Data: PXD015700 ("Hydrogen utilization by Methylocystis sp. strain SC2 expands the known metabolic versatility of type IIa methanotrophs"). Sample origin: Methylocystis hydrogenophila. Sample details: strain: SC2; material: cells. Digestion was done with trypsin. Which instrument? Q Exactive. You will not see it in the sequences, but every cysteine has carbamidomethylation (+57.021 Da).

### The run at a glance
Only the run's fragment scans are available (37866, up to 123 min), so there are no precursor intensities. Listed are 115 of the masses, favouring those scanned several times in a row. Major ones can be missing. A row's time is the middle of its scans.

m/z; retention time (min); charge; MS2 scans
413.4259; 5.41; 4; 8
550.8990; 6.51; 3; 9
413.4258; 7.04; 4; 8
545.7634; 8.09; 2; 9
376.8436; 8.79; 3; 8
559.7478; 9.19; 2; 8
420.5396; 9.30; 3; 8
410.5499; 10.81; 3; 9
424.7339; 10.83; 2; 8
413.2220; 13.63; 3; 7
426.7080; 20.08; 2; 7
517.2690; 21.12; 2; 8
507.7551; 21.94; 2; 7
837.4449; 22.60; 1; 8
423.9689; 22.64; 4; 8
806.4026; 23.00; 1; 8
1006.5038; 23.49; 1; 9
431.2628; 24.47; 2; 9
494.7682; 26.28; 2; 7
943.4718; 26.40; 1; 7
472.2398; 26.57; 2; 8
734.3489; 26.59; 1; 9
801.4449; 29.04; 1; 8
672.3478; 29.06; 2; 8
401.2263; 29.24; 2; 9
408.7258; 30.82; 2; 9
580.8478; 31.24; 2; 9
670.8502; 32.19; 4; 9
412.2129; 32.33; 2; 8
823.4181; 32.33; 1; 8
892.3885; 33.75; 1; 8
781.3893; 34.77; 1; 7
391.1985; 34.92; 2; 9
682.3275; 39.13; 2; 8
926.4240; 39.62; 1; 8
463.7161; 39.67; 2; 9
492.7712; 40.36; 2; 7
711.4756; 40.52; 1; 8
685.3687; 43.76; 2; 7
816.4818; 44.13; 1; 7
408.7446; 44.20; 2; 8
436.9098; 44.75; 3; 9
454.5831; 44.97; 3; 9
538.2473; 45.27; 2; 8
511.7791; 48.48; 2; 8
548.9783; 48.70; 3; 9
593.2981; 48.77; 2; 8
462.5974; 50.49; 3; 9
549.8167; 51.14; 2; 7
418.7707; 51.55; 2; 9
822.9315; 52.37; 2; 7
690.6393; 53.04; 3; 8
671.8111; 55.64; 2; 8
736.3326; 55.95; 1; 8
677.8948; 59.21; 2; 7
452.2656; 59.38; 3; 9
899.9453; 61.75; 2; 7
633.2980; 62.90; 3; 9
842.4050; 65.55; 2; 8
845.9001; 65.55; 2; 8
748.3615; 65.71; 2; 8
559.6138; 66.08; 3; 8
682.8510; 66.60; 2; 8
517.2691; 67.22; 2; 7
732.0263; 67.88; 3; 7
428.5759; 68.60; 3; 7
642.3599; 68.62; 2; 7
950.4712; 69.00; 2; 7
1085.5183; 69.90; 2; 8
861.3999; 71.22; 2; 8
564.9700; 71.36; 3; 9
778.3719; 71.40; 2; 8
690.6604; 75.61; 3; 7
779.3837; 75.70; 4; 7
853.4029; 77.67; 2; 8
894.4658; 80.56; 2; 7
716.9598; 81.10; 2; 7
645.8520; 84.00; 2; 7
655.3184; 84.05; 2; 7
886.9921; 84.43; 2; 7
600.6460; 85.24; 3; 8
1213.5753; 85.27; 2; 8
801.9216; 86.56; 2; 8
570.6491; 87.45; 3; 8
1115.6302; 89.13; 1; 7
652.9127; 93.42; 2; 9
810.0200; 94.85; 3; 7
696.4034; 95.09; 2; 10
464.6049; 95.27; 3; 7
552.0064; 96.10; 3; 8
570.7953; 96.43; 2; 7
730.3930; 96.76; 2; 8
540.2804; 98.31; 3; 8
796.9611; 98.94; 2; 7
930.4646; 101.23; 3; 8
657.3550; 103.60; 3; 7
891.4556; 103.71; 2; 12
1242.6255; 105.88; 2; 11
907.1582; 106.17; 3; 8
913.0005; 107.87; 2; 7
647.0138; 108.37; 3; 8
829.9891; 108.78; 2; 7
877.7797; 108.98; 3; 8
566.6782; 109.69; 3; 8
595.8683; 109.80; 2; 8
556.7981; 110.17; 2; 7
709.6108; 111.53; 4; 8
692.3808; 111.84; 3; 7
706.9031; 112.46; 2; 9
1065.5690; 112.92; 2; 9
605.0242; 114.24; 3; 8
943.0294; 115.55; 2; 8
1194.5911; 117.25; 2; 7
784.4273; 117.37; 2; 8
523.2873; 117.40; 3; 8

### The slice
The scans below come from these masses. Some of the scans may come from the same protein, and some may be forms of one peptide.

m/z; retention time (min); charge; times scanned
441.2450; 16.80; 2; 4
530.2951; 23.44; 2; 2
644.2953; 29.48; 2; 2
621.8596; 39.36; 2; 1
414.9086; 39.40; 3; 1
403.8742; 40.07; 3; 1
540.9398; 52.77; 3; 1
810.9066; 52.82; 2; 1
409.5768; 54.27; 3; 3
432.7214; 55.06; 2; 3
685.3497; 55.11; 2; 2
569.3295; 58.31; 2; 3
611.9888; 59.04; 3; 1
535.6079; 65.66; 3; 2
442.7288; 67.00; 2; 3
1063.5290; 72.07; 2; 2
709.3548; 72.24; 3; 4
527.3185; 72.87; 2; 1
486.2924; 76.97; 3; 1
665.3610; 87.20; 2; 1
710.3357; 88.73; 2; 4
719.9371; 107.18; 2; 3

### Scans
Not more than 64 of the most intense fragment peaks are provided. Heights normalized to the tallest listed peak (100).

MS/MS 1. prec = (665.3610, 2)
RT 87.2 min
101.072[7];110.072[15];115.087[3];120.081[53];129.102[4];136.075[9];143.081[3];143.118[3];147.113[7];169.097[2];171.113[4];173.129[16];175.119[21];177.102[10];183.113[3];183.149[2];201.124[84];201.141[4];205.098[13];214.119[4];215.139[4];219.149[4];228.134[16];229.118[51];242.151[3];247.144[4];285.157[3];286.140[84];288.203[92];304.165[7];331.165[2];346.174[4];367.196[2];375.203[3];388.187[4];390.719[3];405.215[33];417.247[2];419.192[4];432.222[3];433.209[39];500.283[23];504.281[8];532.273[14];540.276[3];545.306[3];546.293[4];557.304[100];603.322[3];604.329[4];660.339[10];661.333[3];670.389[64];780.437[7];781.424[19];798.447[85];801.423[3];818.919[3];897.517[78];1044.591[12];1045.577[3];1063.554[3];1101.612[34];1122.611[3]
Peptide call: DIGFVQIGPDIR, probability 99%
Peak labels:
mz,ion
101.072,imm(Q)
120.081,imm(F)
143.118,internal IG-28
171.113,internal IG
175.119,y1
177.102,internal GF-28
201.124,a2
205.098,internal GF
219.149,internal FV-28
228.134,internal VQ
229.118,b2
242.151,internal QI
247.144,internal FV
286.140,b3
288.203,y2
304.165,internal GFV
375.203,internal FVQ
390.719,y7-18^2+
405.215,a4
417.247,internal IGFV
432.222,internal GFVQ
433.209,b4
500.283,y4
504.281,a5
532.273,b5
540.276,y5-17
557.304,y5
660.339,b6
670.389,y6
780.437,y7-18
781.424,y7-17
798.447,y7
897.517,y8
1044.591,y9
1101.612,y10

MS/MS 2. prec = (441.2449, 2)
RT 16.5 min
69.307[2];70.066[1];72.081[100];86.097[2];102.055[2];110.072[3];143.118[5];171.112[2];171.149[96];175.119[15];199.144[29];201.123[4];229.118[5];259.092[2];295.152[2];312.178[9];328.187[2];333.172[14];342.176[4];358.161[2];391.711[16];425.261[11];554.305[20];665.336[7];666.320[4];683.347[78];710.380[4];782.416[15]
Peptide call: VVEEIHR, probability 99%
Peak labels:
mz,ion
72.081,imm(V)
86.097,imm(L/I)
102.055,imm(E)
110.072,imm(H)
171.149,a2
175.119,y1
199.144,b2
201.123,internal VE-28
229.118,internal VE
259.092,internal EE
295.152,y2-17
312.178,y2
328.187,b3
333.172,y5-18^2+
342.176,y5^2+
358.161,internal VEE
391.711,y6^2+
425.261,y3
554.305,y4
665.336,y5-18
666.320,y5-17
683.347,y5
782.416,y6

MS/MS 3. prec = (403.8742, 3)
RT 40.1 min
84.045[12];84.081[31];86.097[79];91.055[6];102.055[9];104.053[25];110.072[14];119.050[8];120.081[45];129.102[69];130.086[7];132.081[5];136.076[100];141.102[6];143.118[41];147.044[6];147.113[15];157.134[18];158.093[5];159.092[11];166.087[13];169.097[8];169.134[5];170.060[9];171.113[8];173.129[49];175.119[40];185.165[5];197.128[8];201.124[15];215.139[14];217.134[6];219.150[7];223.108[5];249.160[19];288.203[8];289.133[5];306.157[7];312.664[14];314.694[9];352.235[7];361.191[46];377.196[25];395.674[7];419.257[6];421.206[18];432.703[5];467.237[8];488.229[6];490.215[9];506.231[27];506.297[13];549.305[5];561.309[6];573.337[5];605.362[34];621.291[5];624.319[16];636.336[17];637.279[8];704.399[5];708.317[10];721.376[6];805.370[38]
Peptide call: YLKPAMEAMR, probability 99%
Peak labels:
mz,ion
84.045,imm(E-18)
84.081,imm(K-17)
86.097,imm(L/I)
102.055,imm(E)
104.053,imm(M)
136.076,imm(Y)
158.093,y1-17
175.119,y1
249.160,a2
289.133,y2-17
306.157,y2
377.196,y3
467.237,y8^2+
488.229,y4-18
573.337,b5
637.279,y5
708.317,y6
805.370,y7

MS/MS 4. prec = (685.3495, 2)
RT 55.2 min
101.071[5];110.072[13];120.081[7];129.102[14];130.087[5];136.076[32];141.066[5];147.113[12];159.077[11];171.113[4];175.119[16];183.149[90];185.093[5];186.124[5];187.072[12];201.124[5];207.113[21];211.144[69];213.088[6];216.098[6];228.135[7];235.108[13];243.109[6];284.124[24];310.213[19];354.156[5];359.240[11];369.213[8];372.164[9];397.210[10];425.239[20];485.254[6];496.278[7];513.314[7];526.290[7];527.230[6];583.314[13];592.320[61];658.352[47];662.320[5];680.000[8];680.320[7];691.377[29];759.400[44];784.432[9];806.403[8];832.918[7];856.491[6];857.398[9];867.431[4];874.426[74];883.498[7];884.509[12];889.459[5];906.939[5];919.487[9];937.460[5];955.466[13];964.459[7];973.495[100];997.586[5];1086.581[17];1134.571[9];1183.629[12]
Peptide call: YASGALDPQFATK at M+1, probability 60%; alternatively something unlisted, probability 40%
Peak labels:
mz,ion
101.071,imm(Q)
120.081,imm(F)
129.102,y1-18
130.087,y1-17
136.076,imm(Y)
147.113,y1
207.113,a2
216.098,internal ASG
235.108,b2
397.210,internal ALDP
691.377,y6
806.403,y7
919.487,y8
973.495,y9-17
1134.571,y11

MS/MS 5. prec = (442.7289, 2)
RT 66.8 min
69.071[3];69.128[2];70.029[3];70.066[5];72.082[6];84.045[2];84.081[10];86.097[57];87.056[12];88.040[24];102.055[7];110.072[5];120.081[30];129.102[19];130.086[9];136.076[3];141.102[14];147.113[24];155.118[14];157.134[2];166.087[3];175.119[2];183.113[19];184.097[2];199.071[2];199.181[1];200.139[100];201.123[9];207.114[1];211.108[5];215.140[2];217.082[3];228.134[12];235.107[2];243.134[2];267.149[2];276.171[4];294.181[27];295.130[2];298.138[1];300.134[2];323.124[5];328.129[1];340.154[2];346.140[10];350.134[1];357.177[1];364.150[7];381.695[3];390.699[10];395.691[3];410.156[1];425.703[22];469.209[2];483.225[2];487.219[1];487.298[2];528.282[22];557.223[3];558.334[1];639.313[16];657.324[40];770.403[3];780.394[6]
Peptide call: no confident match

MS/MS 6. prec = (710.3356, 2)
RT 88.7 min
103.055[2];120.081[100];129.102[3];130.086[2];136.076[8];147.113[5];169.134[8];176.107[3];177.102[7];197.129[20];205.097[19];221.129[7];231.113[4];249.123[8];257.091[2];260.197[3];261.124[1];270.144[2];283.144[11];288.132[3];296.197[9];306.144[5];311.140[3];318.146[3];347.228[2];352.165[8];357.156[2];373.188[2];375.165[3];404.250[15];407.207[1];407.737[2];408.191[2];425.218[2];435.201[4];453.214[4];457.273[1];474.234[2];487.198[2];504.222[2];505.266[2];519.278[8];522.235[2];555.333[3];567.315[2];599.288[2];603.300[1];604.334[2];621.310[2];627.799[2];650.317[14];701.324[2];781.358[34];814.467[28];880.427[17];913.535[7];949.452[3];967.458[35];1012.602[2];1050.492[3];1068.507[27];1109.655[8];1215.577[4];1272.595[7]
Peptide call: FGFTSVMMDGSLK, probability 99%
Peak labels:
mz,ion
120.081,imm(F)
129.102,y1-18
130.086,y1-17
147.113,y1
177.102,a2
205.097,b2
221.129,internal FT-28
231.113,internal FT-18
249.123,internal FT
260.197,y2
288.132,internal GFT-18
306.144,internal GFT
318.146,internal SVM
347.228,y3
352.165,b3
404.250,y4
425.218,a4
435.201,b4-18
453.214,b4
519.278,y5
522.235,b5-18
599.288,y11-18^2+
627.799,y12-18^2+
650.317,y6
701.324,prec-18^2+
781.358,y7
880.427,y8
949.452,y9-18
967.458,y9
1050.492,y10-18
1068.507,y10
1215.577,y11
1272.595,y12

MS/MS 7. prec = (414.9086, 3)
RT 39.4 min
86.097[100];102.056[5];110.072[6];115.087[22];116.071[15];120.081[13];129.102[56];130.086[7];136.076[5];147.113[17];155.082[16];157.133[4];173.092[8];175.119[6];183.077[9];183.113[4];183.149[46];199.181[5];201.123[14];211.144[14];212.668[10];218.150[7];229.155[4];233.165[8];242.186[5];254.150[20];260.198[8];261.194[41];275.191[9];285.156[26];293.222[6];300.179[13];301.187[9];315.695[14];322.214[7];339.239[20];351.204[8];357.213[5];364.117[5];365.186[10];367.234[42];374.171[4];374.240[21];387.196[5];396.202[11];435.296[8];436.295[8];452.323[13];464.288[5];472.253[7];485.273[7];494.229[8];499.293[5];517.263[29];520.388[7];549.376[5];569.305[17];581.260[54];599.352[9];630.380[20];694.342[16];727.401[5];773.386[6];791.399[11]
Peptide call: IKPIPLSEM[Oxidation]AK, probability 99%
Peak labels:
mz,ion
86.097,imm(L/I)
102.056,imm(E)
129.102,y1-18
130.086,y1-17
147.113,y1
201.123,y2-17
218.150,y2
242.186,b2
275.191,b5^2+
301.187,y3-64
322.214,b3-17
339.239,b3
364.117,internal SEM[Oxidation]
365.186,y3
387.196,y7-18^2+
396.202,y7^2+
435.296,b4-17
436.295,internal KPIP
452.323,b4
494.229,y4
517.263,y5-64
549.376,b5
581.260,y5
694.342,y6
727.401,y7-64
773.386,y7-18
791.399,y7

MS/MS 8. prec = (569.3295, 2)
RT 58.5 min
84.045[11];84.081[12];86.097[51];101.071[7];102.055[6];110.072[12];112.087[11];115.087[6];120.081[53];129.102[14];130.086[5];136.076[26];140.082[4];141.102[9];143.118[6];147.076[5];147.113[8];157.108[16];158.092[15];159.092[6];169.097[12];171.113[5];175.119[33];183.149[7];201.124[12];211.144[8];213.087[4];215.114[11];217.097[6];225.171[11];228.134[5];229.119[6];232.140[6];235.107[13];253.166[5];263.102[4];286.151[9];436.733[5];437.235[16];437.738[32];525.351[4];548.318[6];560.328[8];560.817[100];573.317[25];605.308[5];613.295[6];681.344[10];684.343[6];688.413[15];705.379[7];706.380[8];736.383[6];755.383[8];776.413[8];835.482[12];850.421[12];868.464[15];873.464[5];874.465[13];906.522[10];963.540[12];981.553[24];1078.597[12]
Peptide call: RLINHELSR, probability 60%; alternatively something unlisted, probability 40%
Peak labels:
mz,ion
84.045,imm(E-18)
86.097,imm(L/I)
102.055,imm(E)
110.072,imm(H)
112.087,imm(R-17)
157.108,y1-18
158.092,y1-17
175.119,y1
253.166,b2-17
560.328,prec-18^2+
560.817,prec-17^2+
755.383,y6
868.464,y7
963.540,b8
981.553,y8

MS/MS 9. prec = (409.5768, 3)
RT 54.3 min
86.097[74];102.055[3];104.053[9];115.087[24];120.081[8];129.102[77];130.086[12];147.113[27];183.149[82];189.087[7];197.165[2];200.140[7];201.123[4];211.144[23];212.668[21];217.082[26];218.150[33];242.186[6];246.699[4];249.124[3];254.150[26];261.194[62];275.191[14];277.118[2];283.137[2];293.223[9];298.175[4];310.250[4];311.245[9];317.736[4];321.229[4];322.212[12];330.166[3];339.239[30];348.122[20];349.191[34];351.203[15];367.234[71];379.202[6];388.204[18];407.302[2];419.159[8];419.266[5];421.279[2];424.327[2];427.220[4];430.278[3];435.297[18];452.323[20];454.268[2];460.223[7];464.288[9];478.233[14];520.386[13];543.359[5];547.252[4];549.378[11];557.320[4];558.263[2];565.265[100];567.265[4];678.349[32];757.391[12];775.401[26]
Compared with scan 7, the neutral mass is about 16.00 Da lighter. Shared peaks include that scan's b2, b3, b4, b5, b5^2+, y1 and y2. Moved by the same mass: scan 7's y3 to 349.191, y4 to 478.233, y5 to 565.265, y6 to 678.349, y7 to 775.401.
Peptide call: IKPIPLSEMAK, probability 99%
Peak labels:
mz,ion
86.097,imm(L/I)
102.055,imm(E)
104.053,imm(M)
129.102,y1-18
130.086,y1-17
147.113,y1
183.149,internal PI-28
189.087,internal SE-28
200.140,y2-18
201.123,y2-17
211.144,internal PI
217.082,internal SE
218.150,y2
242.186,b2
275.191,b5^2+
283.137,y5^2+
298.175,internal PLS
311.245,a3
321.229,b3-18
322.212,b3-17
330.166,internal LSE
339.239,b3
348.122,internal SEM
349.191,y3
379.202,y7-18^2+
388.204,y7^2+
419.159,internal SEMA
421.279,internal PIPL
424.327,a4
427.220,internal PLSE
435.297,b4-17
452.323,b4
460.223,y4-18
478.233,y4
547.252,y5-18
549.378,b5
557.320,y10^2+
558.263,internal PLSEM
565.265,y5
678.349,y6
757.391,y7-18
775.401,y7

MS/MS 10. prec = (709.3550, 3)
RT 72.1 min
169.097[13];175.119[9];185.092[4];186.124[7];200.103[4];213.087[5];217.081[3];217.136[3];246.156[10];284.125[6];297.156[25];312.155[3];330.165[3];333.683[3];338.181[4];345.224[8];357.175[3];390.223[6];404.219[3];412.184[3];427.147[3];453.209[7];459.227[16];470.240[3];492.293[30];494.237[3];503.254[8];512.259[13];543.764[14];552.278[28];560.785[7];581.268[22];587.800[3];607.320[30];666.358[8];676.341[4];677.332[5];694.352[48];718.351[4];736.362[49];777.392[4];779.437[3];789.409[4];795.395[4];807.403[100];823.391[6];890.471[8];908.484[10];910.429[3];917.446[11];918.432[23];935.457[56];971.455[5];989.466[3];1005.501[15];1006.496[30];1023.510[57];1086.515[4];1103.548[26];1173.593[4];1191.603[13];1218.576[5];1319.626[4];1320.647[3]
Peptide call: LSHDQLLTDPAQAEDFVAR, probability 99%
Peak labels:
mz,ion
169.097,internal PA
175.119,y1
185.092,internal DP-28
200.103,internal AQ
213.087,internal DP
217.081,internal TD
246.156,y2
284.125,internal DPA
297.156,internal PAQ
312.155,internal LTD-18
330.165,internal LTD
338.181,b3
345.224,y3
357.175,internal DQL
404.219,b7^2+
412.184,internal DPAQ
453.209,b4
459.227,y8-18^2+
492.293,y4
494.237,internal HDQL
503.254,b9-18^2+
512.259,b9^2+
543.764,y10-17^2+
552.278,y10^2+
560.785,b10^2+
581.268,b5
607.320,y5
666.358,a6
676.341,b6-18
694.352,b6
718.351,y6-18
736.362,y6
807.403,y7
890.471,b8-18
908.484,b8
917.446,y8-18
918.432,y8-17
935.457,y8
989.466,y9-17
1005.501,b9-18
1006.496,y9
1023.510,b9
1086.515,y10-17
1103.548,y10
1173.593,b11-18
1191.603,b11
1218.576,y11
1319.626,y12

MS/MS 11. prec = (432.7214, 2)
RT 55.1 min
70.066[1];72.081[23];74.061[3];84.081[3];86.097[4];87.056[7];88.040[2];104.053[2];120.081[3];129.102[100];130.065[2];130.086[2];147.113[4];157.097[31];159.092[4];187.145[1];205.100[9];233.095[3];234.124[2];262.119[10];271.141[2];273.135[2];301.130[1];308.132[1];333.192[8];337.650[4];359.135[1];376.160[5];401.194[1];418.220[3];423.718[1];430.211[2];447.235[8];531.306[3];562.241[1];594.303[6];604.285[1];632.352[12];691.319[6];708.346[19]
Peptide call: unknown

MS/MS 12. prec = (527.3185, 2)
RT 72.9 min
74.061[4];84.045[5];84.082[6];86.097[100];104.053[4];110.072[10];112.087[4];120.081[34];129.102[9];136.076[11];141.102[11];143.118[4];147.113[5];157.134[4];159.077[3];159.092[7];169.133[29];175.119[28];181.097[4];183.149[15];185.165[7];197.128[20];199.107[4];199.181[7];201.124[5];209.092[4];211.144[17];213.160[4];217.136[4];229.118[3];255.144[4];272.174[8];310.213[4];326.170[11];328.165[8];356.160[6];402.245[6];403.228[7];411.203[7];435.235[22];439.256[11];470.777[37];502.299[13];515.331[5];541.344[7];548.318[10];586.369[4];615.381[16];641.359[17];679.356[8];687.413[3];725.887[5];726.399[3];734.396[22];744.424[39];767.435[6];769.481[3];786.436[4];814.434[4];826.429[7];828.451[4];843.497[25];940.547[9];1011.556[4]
Peptide call: LPVEIVIDR, probability 99%
Peak labels:
mz,ion
84.045,imm(E-18)
86.097,imm(L/I)
112.087,imm(R-17)
169.133,internal PV-28
175.119,y1
183.149,a2
185.165,internal IV-28
197.128,internal PV
201.124,internal VE-28
211.144,b2
213.160,internal IV
229.118,internal VE
310.213,b3
326.170,internal PVE
403.228,y3
439.256,b4
470.777,y8^2+
502.299,y4
615.381,y5
744.424,y6
843.497,y7
940.547,y8

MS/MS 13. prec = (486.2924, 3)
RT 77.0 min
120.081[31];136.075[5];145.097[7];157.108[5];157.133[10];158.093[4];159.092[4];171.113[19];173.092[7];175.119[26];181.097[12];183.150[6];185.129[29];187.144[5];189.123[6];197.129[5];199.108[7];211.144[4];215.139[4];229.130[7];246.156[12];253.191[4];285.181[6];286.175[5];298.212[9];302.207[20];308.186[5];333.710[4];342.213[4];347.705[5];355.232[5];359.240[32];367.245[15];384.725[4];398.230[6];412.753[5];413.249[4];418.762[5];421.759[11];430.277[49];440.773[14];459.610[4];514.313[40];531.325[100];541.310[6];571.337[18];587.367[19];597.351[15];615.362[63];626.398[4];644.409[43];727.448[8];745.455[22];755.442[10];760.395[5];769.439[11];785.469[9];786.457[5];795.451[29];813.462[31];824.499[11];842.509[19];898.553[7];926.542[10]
Peptide call: unassigned

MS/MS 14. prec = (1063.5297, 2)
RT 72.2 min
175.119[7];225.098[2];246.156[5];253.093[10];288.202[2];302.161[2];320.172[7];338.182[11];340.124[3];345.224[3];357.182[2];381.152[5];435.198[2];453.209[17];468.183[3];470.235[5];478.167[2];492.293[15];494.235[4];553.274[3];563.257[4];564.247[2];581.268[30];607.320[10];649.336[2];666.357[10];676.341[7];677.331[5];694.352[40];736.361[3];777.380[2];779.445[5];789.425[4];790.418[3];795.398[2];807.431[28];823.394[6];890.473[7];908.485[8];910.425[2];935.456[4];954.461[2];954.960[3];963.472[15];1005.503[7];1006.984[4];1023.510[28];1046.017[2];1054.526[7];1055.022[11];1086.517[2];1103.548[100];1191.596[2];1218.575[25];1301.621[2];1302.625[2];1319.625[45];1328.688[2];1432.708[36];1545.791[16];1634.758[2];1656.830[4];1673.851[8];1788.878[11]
Same neutral mass as scan 10, at another charge and at about the same time. The peaks in common include scan 10's y3, y4, y5, y6, y8, y10, y11 and y12.
Peptide call: LSHDQLLTDPAQAEDFVAR, probability 99%
Peak labels:
mz,ion
175.119,y1
225.098,internal SH
246.156,y2
253.093,internal HD
320.172,b3-18
338.182,b3
340.124,internal SHD
345.224,y3
381.152,internal HDQ
435.198,b4-18
453.209,b4
468.183,internal SHDQ
492.293,y4
494.235,internal HDQL
553.274,a5
563.257,b5-18
564.247,b5-17
581.268,b5
607.320,y5
666.357,a6
676.341,b6-18
677.331,b6-17
694.352,b6
736.361,y6
779.445,a7
789.425,b7-18
807.431,b7
890.473,b8-18
908.485,b8
935.456,y8
954.461,y17-18^2+
954.960,y17-17^2+
963.472,y17^2+
1005.503,b9-18
1006.984,y18^2+
1023.510,b9
1054.526,prec-18^2+
1055.022,prec-17^2+
1086.517,y10-17
1103.548,y10
1191.596,b11
1218.575,y11
1301.621,y12-18
1302.625,b12-17
1319.625,y12
1432.708,y13
1545.791,y14
1634.758,b15
1656.830,y15-17
1673.851,y15
1788.878,y16

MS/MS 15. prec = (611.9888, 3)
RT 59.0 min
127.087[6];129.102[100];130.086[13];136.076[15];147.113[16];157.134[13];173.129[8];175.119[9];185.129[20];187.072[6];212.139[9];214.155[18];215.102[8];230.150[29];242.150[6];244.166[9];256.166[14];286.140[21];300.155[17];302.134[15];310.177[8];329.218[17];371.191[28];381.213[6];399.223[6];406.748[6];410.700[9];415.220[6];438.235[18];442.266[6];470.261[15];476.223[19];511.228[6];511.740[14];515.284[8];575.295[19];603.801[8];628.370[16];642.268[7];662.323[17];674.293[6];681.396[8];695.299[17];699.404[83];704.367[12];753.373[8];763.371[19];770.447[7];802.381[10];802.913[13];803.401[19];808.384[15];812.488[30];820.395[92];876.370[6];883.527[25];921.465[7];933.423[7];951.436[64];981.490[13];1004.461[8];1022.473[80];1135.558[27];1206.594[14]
Peptide call: TKVDALAIAMGTSHGAYK, probability 99%
Peak labels:
mz,ion
129.102,y1-18
130.086,y1-17
136.076,imm(Y)
147.113,y1
157.134,internal AL-28
185.129,internal AL
187.072,internal DA
212.139,b2-18
215.102,internal VD
230.150,b2
256.166,internal ALA
286.140,internal VDA
300.155,internal DAL
310.177,y2
329.218,b3
371.191,internal DALA
381.213,y3
399.223,internal VDAL
406.748,b8^2+
410.700,y8^2+
438.235,y4
442.266,b9^2+
476.223,y9^2+
511.740,y10^2+
515.284,b5
575.295,y5
603.801,y12^2+
628.370,b6
662.323,y6
681.396,b7-18
699.404,b7
753.373,y15^2+
763.371,y7
802.381,y8-18
802.913,y16^2+
812.488,b8
820.395,y8
883.527,b9
933.423,y9-18
951.436,y9
1004.461,y10-18
1022.473,y10
1135.558,y11
1206.594,y12

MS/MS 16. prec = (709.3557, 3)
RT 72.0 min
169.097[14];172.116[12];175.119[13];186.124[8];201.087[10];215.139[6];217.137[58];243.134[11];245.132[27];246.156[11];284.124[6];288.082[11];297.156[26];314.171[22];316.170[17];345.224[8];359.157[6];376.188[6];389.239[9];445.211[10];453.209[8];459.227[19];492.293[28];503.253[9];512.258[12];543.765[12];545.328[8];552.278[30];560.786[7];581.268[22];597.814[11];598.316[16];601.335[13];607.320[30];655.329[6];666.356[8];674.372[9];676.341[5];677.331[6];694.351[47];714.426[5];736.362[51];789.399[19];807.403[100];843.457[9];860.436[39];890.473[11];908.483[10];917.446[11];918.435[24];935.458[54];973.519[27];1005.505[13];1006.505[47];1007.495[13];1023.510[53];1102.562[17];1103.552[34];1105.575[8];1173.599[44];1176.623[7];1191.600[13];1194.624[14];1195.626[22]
Same neutral mass as scan 14, at another charge and at about the same time. The peaks in common include that scan's y1, y2, y3, y4, y5, y6, y8 and y10.
Peptide call: LSHDQLLTDPAQAEDFVAR, probability 99%
Peak labels:
mz,ion
169.097,internal PA
175.119,y1
201.087,internal AE
215.139,internal LT
246.156,y2
284.124,internal DPA
297.156,internal PAQ
345.224,y3
453.209,b4
459.227,y8-18^2+
492.293,y4
503.253,b9-18^2+
512.258,b9^2+
543.765,y10-17^2+
552.278,y10^2+
560.786,b10^2+
581.268,b5
607.320,y5
666.356,a6
676.341,b6-18
677.331,b6-17
694.351,b6
736.362,y6
807.403,y7
890.473,b8-18
908.483,b8
917.446,y8-18
918.435,y8-17
935.458,y8
1005.505,b9-18
1023.510,b9
1102.562,b10-18
1103.552,y10
1173.599,b11-18
1191.600,b11

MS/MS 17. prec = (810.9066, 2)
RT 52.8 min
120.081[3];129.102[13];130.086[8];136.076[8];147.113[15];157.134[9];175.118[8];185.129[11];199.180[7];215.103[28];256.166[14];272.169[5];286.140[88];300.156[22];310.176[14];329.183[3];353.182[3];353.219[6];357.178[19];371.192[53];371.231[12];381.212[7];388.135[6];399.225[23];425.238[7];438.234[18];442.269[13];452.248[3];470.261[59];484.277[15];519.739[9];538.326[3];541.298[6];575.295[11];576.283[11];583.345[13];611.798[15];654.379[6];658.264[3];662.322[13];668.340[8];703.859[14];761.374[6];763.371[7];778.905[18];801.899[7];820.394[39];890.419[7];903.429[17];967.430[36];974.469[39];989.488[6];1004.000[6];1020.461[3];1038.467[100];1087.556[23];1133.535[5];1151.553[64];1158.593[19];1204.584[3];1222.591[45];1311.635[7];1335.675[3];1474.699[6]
Compared with scan 15, the neutral mass is about 213.15 Da lighter. The peaks in common include that scan's y1, y2, y3, y4, y5, y6, y7 and y8.
Peptide call: VDALAIAM[Oxidation]GTSHGAYK, probability 99%
Peak labels:
mz,ion
129.102,y1-18
130.086,y1-17
136.076,imm(Y)
147.113,y1
157.134,internal AL-28
185.129,internal AL
215.103,b2
256.166,internal ALA
286.140,b3
300.156,internal DAL
310.176,y2
371.192,internal DALA
371.231,a4
381.212,y3
399.225,b4
438.234,y4
442.269,a5
452.248,b5-18
470.261,b5
519.739,y10^2+
575.295,y5
576.283,y11^2+
583.345,b6
611.798,y12^2+
654.379,b7
662.322,y6
668.340,y13^2+
703.859,y14^2+
761.374,y15^2+
763.371,y7
778.905,prec-64^2+
801.899,prec-18^2+
820.394,y8
903.429,y9-64
967.430,y9
974.469,y10-64
1020.461,y10-18
1038.467,y10
1087.556,y11-64
1133.535,y11-18
1151.553,y11
1158.593,y12-64
1204.584,y12-18
1222.591,y12
1311.635,b14
1335.675,y13
1474.699,b15

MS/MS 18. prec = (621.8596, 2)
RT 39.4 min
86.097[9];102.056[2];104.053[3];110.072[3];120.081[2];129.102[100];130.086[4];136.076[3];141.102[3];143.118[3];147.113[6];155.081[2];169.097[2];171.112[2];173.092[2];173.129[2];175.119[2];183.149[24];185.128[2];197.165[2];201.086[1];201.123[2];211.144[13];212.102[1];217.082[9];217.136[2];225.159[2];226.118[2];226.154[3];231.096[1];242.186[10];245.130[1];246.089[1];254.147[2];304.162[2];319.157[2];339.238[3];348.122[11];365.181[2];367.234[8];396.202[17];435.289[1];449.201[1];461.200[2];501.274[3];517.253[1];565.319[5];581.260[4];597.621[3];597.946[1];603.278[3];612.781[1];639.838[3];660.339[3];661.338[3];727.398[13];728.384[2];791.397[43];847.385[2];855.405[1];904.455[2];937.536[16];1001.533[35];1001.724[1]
The same neutral mass as scan 7, in a different charge state and at about the same time. Shared peaks include scan 7's b2, b3, y1, y3, y5, y7 and y7^2+.
Peptide call: IKPIPLSEM[Oxidation]AK, probability 99%
Peak labels:
mz,ion
86.097,imm(L/I)
102.056,imm(E)
104.053,imm(M)
129.102,y1-18
130.086,y1-17
147.113,y1
201.123,y2-17
225.159,b2-17
242.186,b2
339.238,b3
348.122,internal EM[Oxidation]A
365.181,y3
396.202,y7^2+
501.274,y9^2+
565.319,y10^2+
581.260,y5
727.398,y7-64
791.397,y7
937.536,y9-64
1001.533,y9

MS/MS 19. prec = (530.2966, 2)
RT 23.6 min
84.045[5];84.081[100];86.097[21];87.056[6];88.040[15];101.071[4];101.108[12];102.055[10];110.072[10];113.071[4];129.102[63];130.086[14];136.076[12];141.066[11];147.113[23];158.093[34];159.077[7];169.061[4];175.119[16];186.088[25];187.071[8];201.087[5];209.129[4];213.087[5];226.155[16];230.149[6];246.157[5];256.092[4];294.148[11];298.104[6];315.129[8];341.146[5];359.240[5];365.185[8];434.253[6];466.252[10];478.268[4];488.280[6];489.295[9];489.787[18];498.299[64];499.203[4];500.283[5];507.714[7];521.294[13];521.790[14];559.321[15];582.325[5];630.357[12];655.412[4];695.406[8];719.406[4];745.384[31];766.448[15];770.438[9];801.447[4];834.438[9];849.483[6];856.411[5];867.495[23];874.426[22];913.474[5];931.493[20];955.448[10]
Peptide call: KPDGAILAM[Oxidation]K, probability 99%
Peak labels:
mz,ion
84.081,imm(K-17)
86.097,imm(L/I)
88.040,imm(D)
101.108,a1
129.102,y1-18
130.086,y1-17
147.113,y1
209.129,b2-17
226.155,b2
230.149,y2-64
294.148,y2
341.146,internal PDGA
365.185,y3
434.253,y9-64^2+
466.252,y9^2+
478.268,y4
498.299,prec-64^2+
521.294,prec-18^2+
582.325,b6
655.412,y7-64
695.406,b7
719.406,y7
766.448,b8
770.438,y8-64
834.438,y8
849.483,b9-64
867.495,y9-64
913.474,b9
931.493,y9

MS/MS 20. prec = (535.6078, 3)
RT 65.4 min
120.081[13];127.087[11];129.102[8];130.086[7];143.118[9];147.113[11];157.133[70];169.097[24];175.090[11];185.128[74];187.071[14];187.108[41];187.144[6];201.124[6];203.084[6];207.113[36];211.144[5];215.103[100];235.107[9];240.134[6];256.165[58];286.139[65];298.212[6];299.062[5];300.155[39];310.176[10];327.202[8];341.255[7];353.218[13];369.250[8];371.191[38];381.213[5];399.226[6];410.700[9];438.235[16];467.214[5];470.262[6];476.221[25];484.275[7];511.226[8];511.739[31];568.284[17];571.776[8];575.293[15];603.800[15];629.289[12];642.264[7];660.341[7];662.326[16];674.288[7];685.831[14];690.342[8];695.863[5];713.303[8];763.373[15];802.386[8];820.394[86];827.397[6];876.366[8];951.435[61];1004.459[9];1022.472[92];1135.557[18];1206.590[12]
Relative to scan 17, this peptide measures about 16.00 Da lighter. Shared peaks include that scan's y1, y2, y3, y4, y5, y6, y7 and y8. Shifted by that mass, divided by the ion's charge: that scan's y9 to 951.435, y10 to 1022.472, y10^2+ to 511.739, y11 to 1135.557, y11^2+ to 568.284.
Peptide call: VDALAIAMGTSHGAYK, probability 99%
Peak labels:
mz,ion
129.102,y1-18
130.086,y1-17
147.113,y1
157.133,internal AL-28
175.090,internal AM-28
185.128,internal AL
187.071,internal DA
187.108,a2
203.084,internal AM
207.113,internal AY-28
215.103,b2
235.107,internal AY
256.165,internal ALA
286.139,b3
298.212,internal LAI
300.155,internal DAL
310.176,y2
369.250,internal ALAI
371.191,internal DALA
381.213,y3
399.226,b4
410.700,y8^2+
438.235,y4
467.214,y9-18^2+
470.262,b5
476.221,y9^2+
511.739,y10^2+
568.284,y11^2+
575.293,y5
603.800,y12^2+
660.341,y13^2+
662.326,y6
695.863,y14^2+
763.373,y7
802.386,y8-18
820.394,y8
951.435,y9
1004.459,y10-18
1022.472,y10
1135.557,y11
1206.590,y12

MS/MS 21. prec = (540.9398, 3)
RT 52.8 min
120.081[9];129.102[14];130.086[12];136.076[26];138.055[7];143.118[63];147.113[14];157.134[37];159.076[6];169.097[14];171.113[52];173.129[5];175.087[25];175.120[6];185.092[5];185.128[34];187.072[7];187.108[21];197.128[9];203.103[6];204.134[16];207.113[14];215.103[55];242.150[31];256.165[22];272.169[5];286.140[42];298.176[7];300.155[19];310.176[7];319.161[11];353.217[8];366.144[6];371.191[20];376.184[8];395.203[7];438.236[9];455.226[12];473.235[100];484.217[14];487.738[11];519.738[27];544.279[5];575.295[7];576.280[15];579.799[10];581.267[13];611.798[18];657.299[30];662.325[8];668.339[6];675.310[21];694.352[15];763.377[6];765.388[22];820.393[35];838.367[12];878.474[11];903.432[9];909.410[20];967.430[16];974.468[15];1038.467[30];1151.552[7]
Same neutral mass as scan 17, at another charge and at about the same time. Recurring here: scan 17's y8, y9, y10, y10^2+, y11, y11^2+, y12^2+ and y13^2+.
Peptide call: VDALAIAM[Oxidation]GTSHGAYK, probability 99%
Peak labels:
mz,ion
129.102,y1-18
130.086,y1-17
136.076,imm(Y)
147.113,y1
187.108,a2
215.103,b2
256.165,internal ALA
286.140,b3
300.155,internal DAL
310.176,y2
371.191,internal DALA
438.236,y4
484.217,y9^2+
487.738,y10-64^2+
519.738,y10^2+
544.279,y11-64^2+
575.295,y5
576.280,y11^2+
579.799,y12-64^2+
611.798,y12^2+
662.325,y6
668.339,y13^2+
763.377,y7
820.393,y8
903.432,y9-64
967.430,y9
974.468,y10-64
1038.467,y10
1151.552,y11

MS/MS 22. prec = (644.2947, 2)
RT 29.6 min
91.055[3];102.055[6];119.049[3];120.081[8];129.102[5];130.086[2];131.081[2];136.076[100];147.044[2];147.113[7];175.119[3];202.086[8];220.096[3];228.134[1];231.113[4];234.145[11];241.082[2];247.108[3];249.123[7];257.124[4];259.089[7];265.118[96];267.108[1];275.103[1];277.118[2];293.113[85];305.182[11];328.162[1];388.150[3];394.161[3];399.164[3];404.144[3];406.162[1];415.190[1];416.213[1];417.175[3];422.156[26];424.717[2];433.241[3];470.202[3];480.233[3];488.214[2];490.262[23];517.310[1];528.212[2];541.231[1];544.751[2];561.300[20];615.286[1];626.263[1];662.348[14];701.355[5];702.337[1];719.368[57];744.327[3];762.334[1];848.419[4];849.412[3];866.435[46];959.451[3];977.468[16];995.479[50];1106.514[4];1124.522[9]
Peptide call: YEEFGTAGQASK, probability 99%
Peak labels:
mz,ion
102.055,imm(E)
120.081,imm(F)
129.102,y1-18
130.086,y1-17
136.076,imm(Y)
147.113,y1
234.145,y2
249.123,internal EF-28
257.124,internal AGQ
265.118,a2
275.103,b2-18
277.118,internal EF
293.113,b2
305.182,y3
328.162,internal AGQA
388.150,internal EEF-18
394.161,a3
404.144,b3-18
406.162,internal EEF
416.213,y4-17
422.156,b3
424.717,y9-18^2+
433.241,y4
490.262,y5
561.300,y6
662.348,y7
701.355,y8-18
702.337,y8-17
719.368,y8
848.419,y9-18
849.412,y9-17
866.435,y9
977.468,y10-18
995.479,y10
1106.514,y11-18
1124.522,y11

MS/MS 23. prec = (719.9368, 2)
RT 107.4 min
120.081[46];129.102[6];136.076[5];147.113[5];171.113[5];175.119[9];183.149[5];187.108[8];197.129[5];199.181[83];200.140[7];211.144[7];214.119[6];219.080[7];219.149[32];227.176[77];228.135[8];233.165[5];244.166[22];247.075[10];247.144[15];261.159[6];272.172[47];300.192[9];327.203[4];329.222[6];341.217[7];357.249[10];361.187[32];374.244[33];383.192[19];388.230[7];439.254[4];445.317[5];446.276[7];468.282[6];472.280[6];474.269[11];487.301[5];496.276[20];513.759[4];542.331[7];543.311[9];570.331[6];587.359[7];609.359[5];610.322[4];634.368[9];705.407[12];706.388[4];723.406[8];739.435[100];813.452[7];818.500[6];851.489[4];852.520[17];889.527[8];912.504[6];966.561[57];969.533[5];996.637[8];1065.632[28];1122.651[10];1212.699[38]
Peptide call: none found

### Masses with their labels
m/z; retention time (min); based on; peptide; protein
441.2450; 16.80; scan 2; VVEEIHR; Fructose-1,6-bisphosphate aldolase (A0ABX6EH90)
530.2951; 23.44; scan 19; KPDGAILAM[Oxidation]K; Fructose-1,6-bisphosphate aldolase (A0ABX6EH90)
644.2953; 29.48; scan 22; YEEFGTAGQASK; Fructose-1,6-bisphosphate aldolase (A0ABX6EH90)
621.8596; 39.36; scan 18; IKPIPLSEM[Oxidation]AK; Fructose-1,6-bisphosphate aldolase (A0ABX6EH90)
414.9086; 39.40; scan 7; IKPIPLSEM[Oxidation]AK; Fructose-1,6-bisphosphate aldolase (A0ABX6EH90)
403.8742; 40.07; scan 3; YLKPAMEAMR; Fructose-1,6-bisphosphate aldolase (A0ABX6EH90)
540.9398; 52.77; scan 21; VDALAIAM[Oxidation]GTSHGAYK; Fructose-1,6-bisphosphate aldolase (A0ABX6EH90)
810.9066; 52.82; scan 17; VDALAIAM[Oxidation]GTSHGAYK; Fructose-1,6-bisphosphate aldolase (A0ABX6EH90)
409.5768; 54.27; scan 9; IKPIPLSEMAK; Fructose-1,6-bisphosphate aldolase (A0ABX6EH90)
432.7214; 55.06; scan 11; unknown; -
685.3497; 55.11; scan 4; YASGALDPQFATK at M+1 (uncertain); a variant or close relative of Fructose-1,6-bisphosphate aldolase (A0ABX6EH90), if the peptide is right
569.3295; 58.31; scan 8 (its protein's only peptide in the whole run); RLINHELSR (uncertain); histidine kinase (A0A3G8MAP7), if the peptide is right (rests on one peptide)
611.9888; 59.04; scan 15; TKVDALAIAMGTSHGAYK; Fructose-1,6-bisphosphate aldolase (A0ABX6EH90)
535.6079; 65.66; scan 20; VDALAIAMGTSHGAYK; Fructose-1,6-bisphosphate aldolase (A0ABX6EH90)
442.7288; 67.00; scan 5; unknown; -
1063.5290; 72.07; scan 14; LSHDQLLTDPAQAEDFVAR; Fructose-1,6-bisphosphate aldolase (A0ABX6EH90)
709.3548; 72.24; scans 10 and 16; LSHDQLLTDPAQAEDFVAR; Fructose-1,6-bisphosphate aldolase (A0ABX6EH90)
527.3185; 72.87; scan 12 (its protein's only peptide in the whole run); LPVEIVIDR; Type IV pilus biogenesis protein PilP (A0ABX6EMA0) (rests on one peptide)
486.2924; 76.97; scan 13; unknown; -
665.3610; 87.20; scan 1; DIGFVQIGPDIR; Cation transporter (A0A9W6GZ77)
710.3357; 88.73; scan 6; FGFTSVMMDGSLK; Fructose-1,6-bisphosphate aldolase (A0ABX6EH90)
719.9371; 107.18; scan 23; unknown; -

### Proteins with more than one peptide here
- Scans 2, 3, 6, 7, 9, 10, 14, 15, 16, 17, 18, 19, 20, 21 and 22: 9 peptides of Fructose-1,6-bisphosphate aldolase (F7D13_06815, A0ABX6EH90, Methylocystis rosea). These scans cover residues 97-109, 166-202, 206-222, 304-313 and 320-342 of its 360 residues. Scan 4 may belong here too.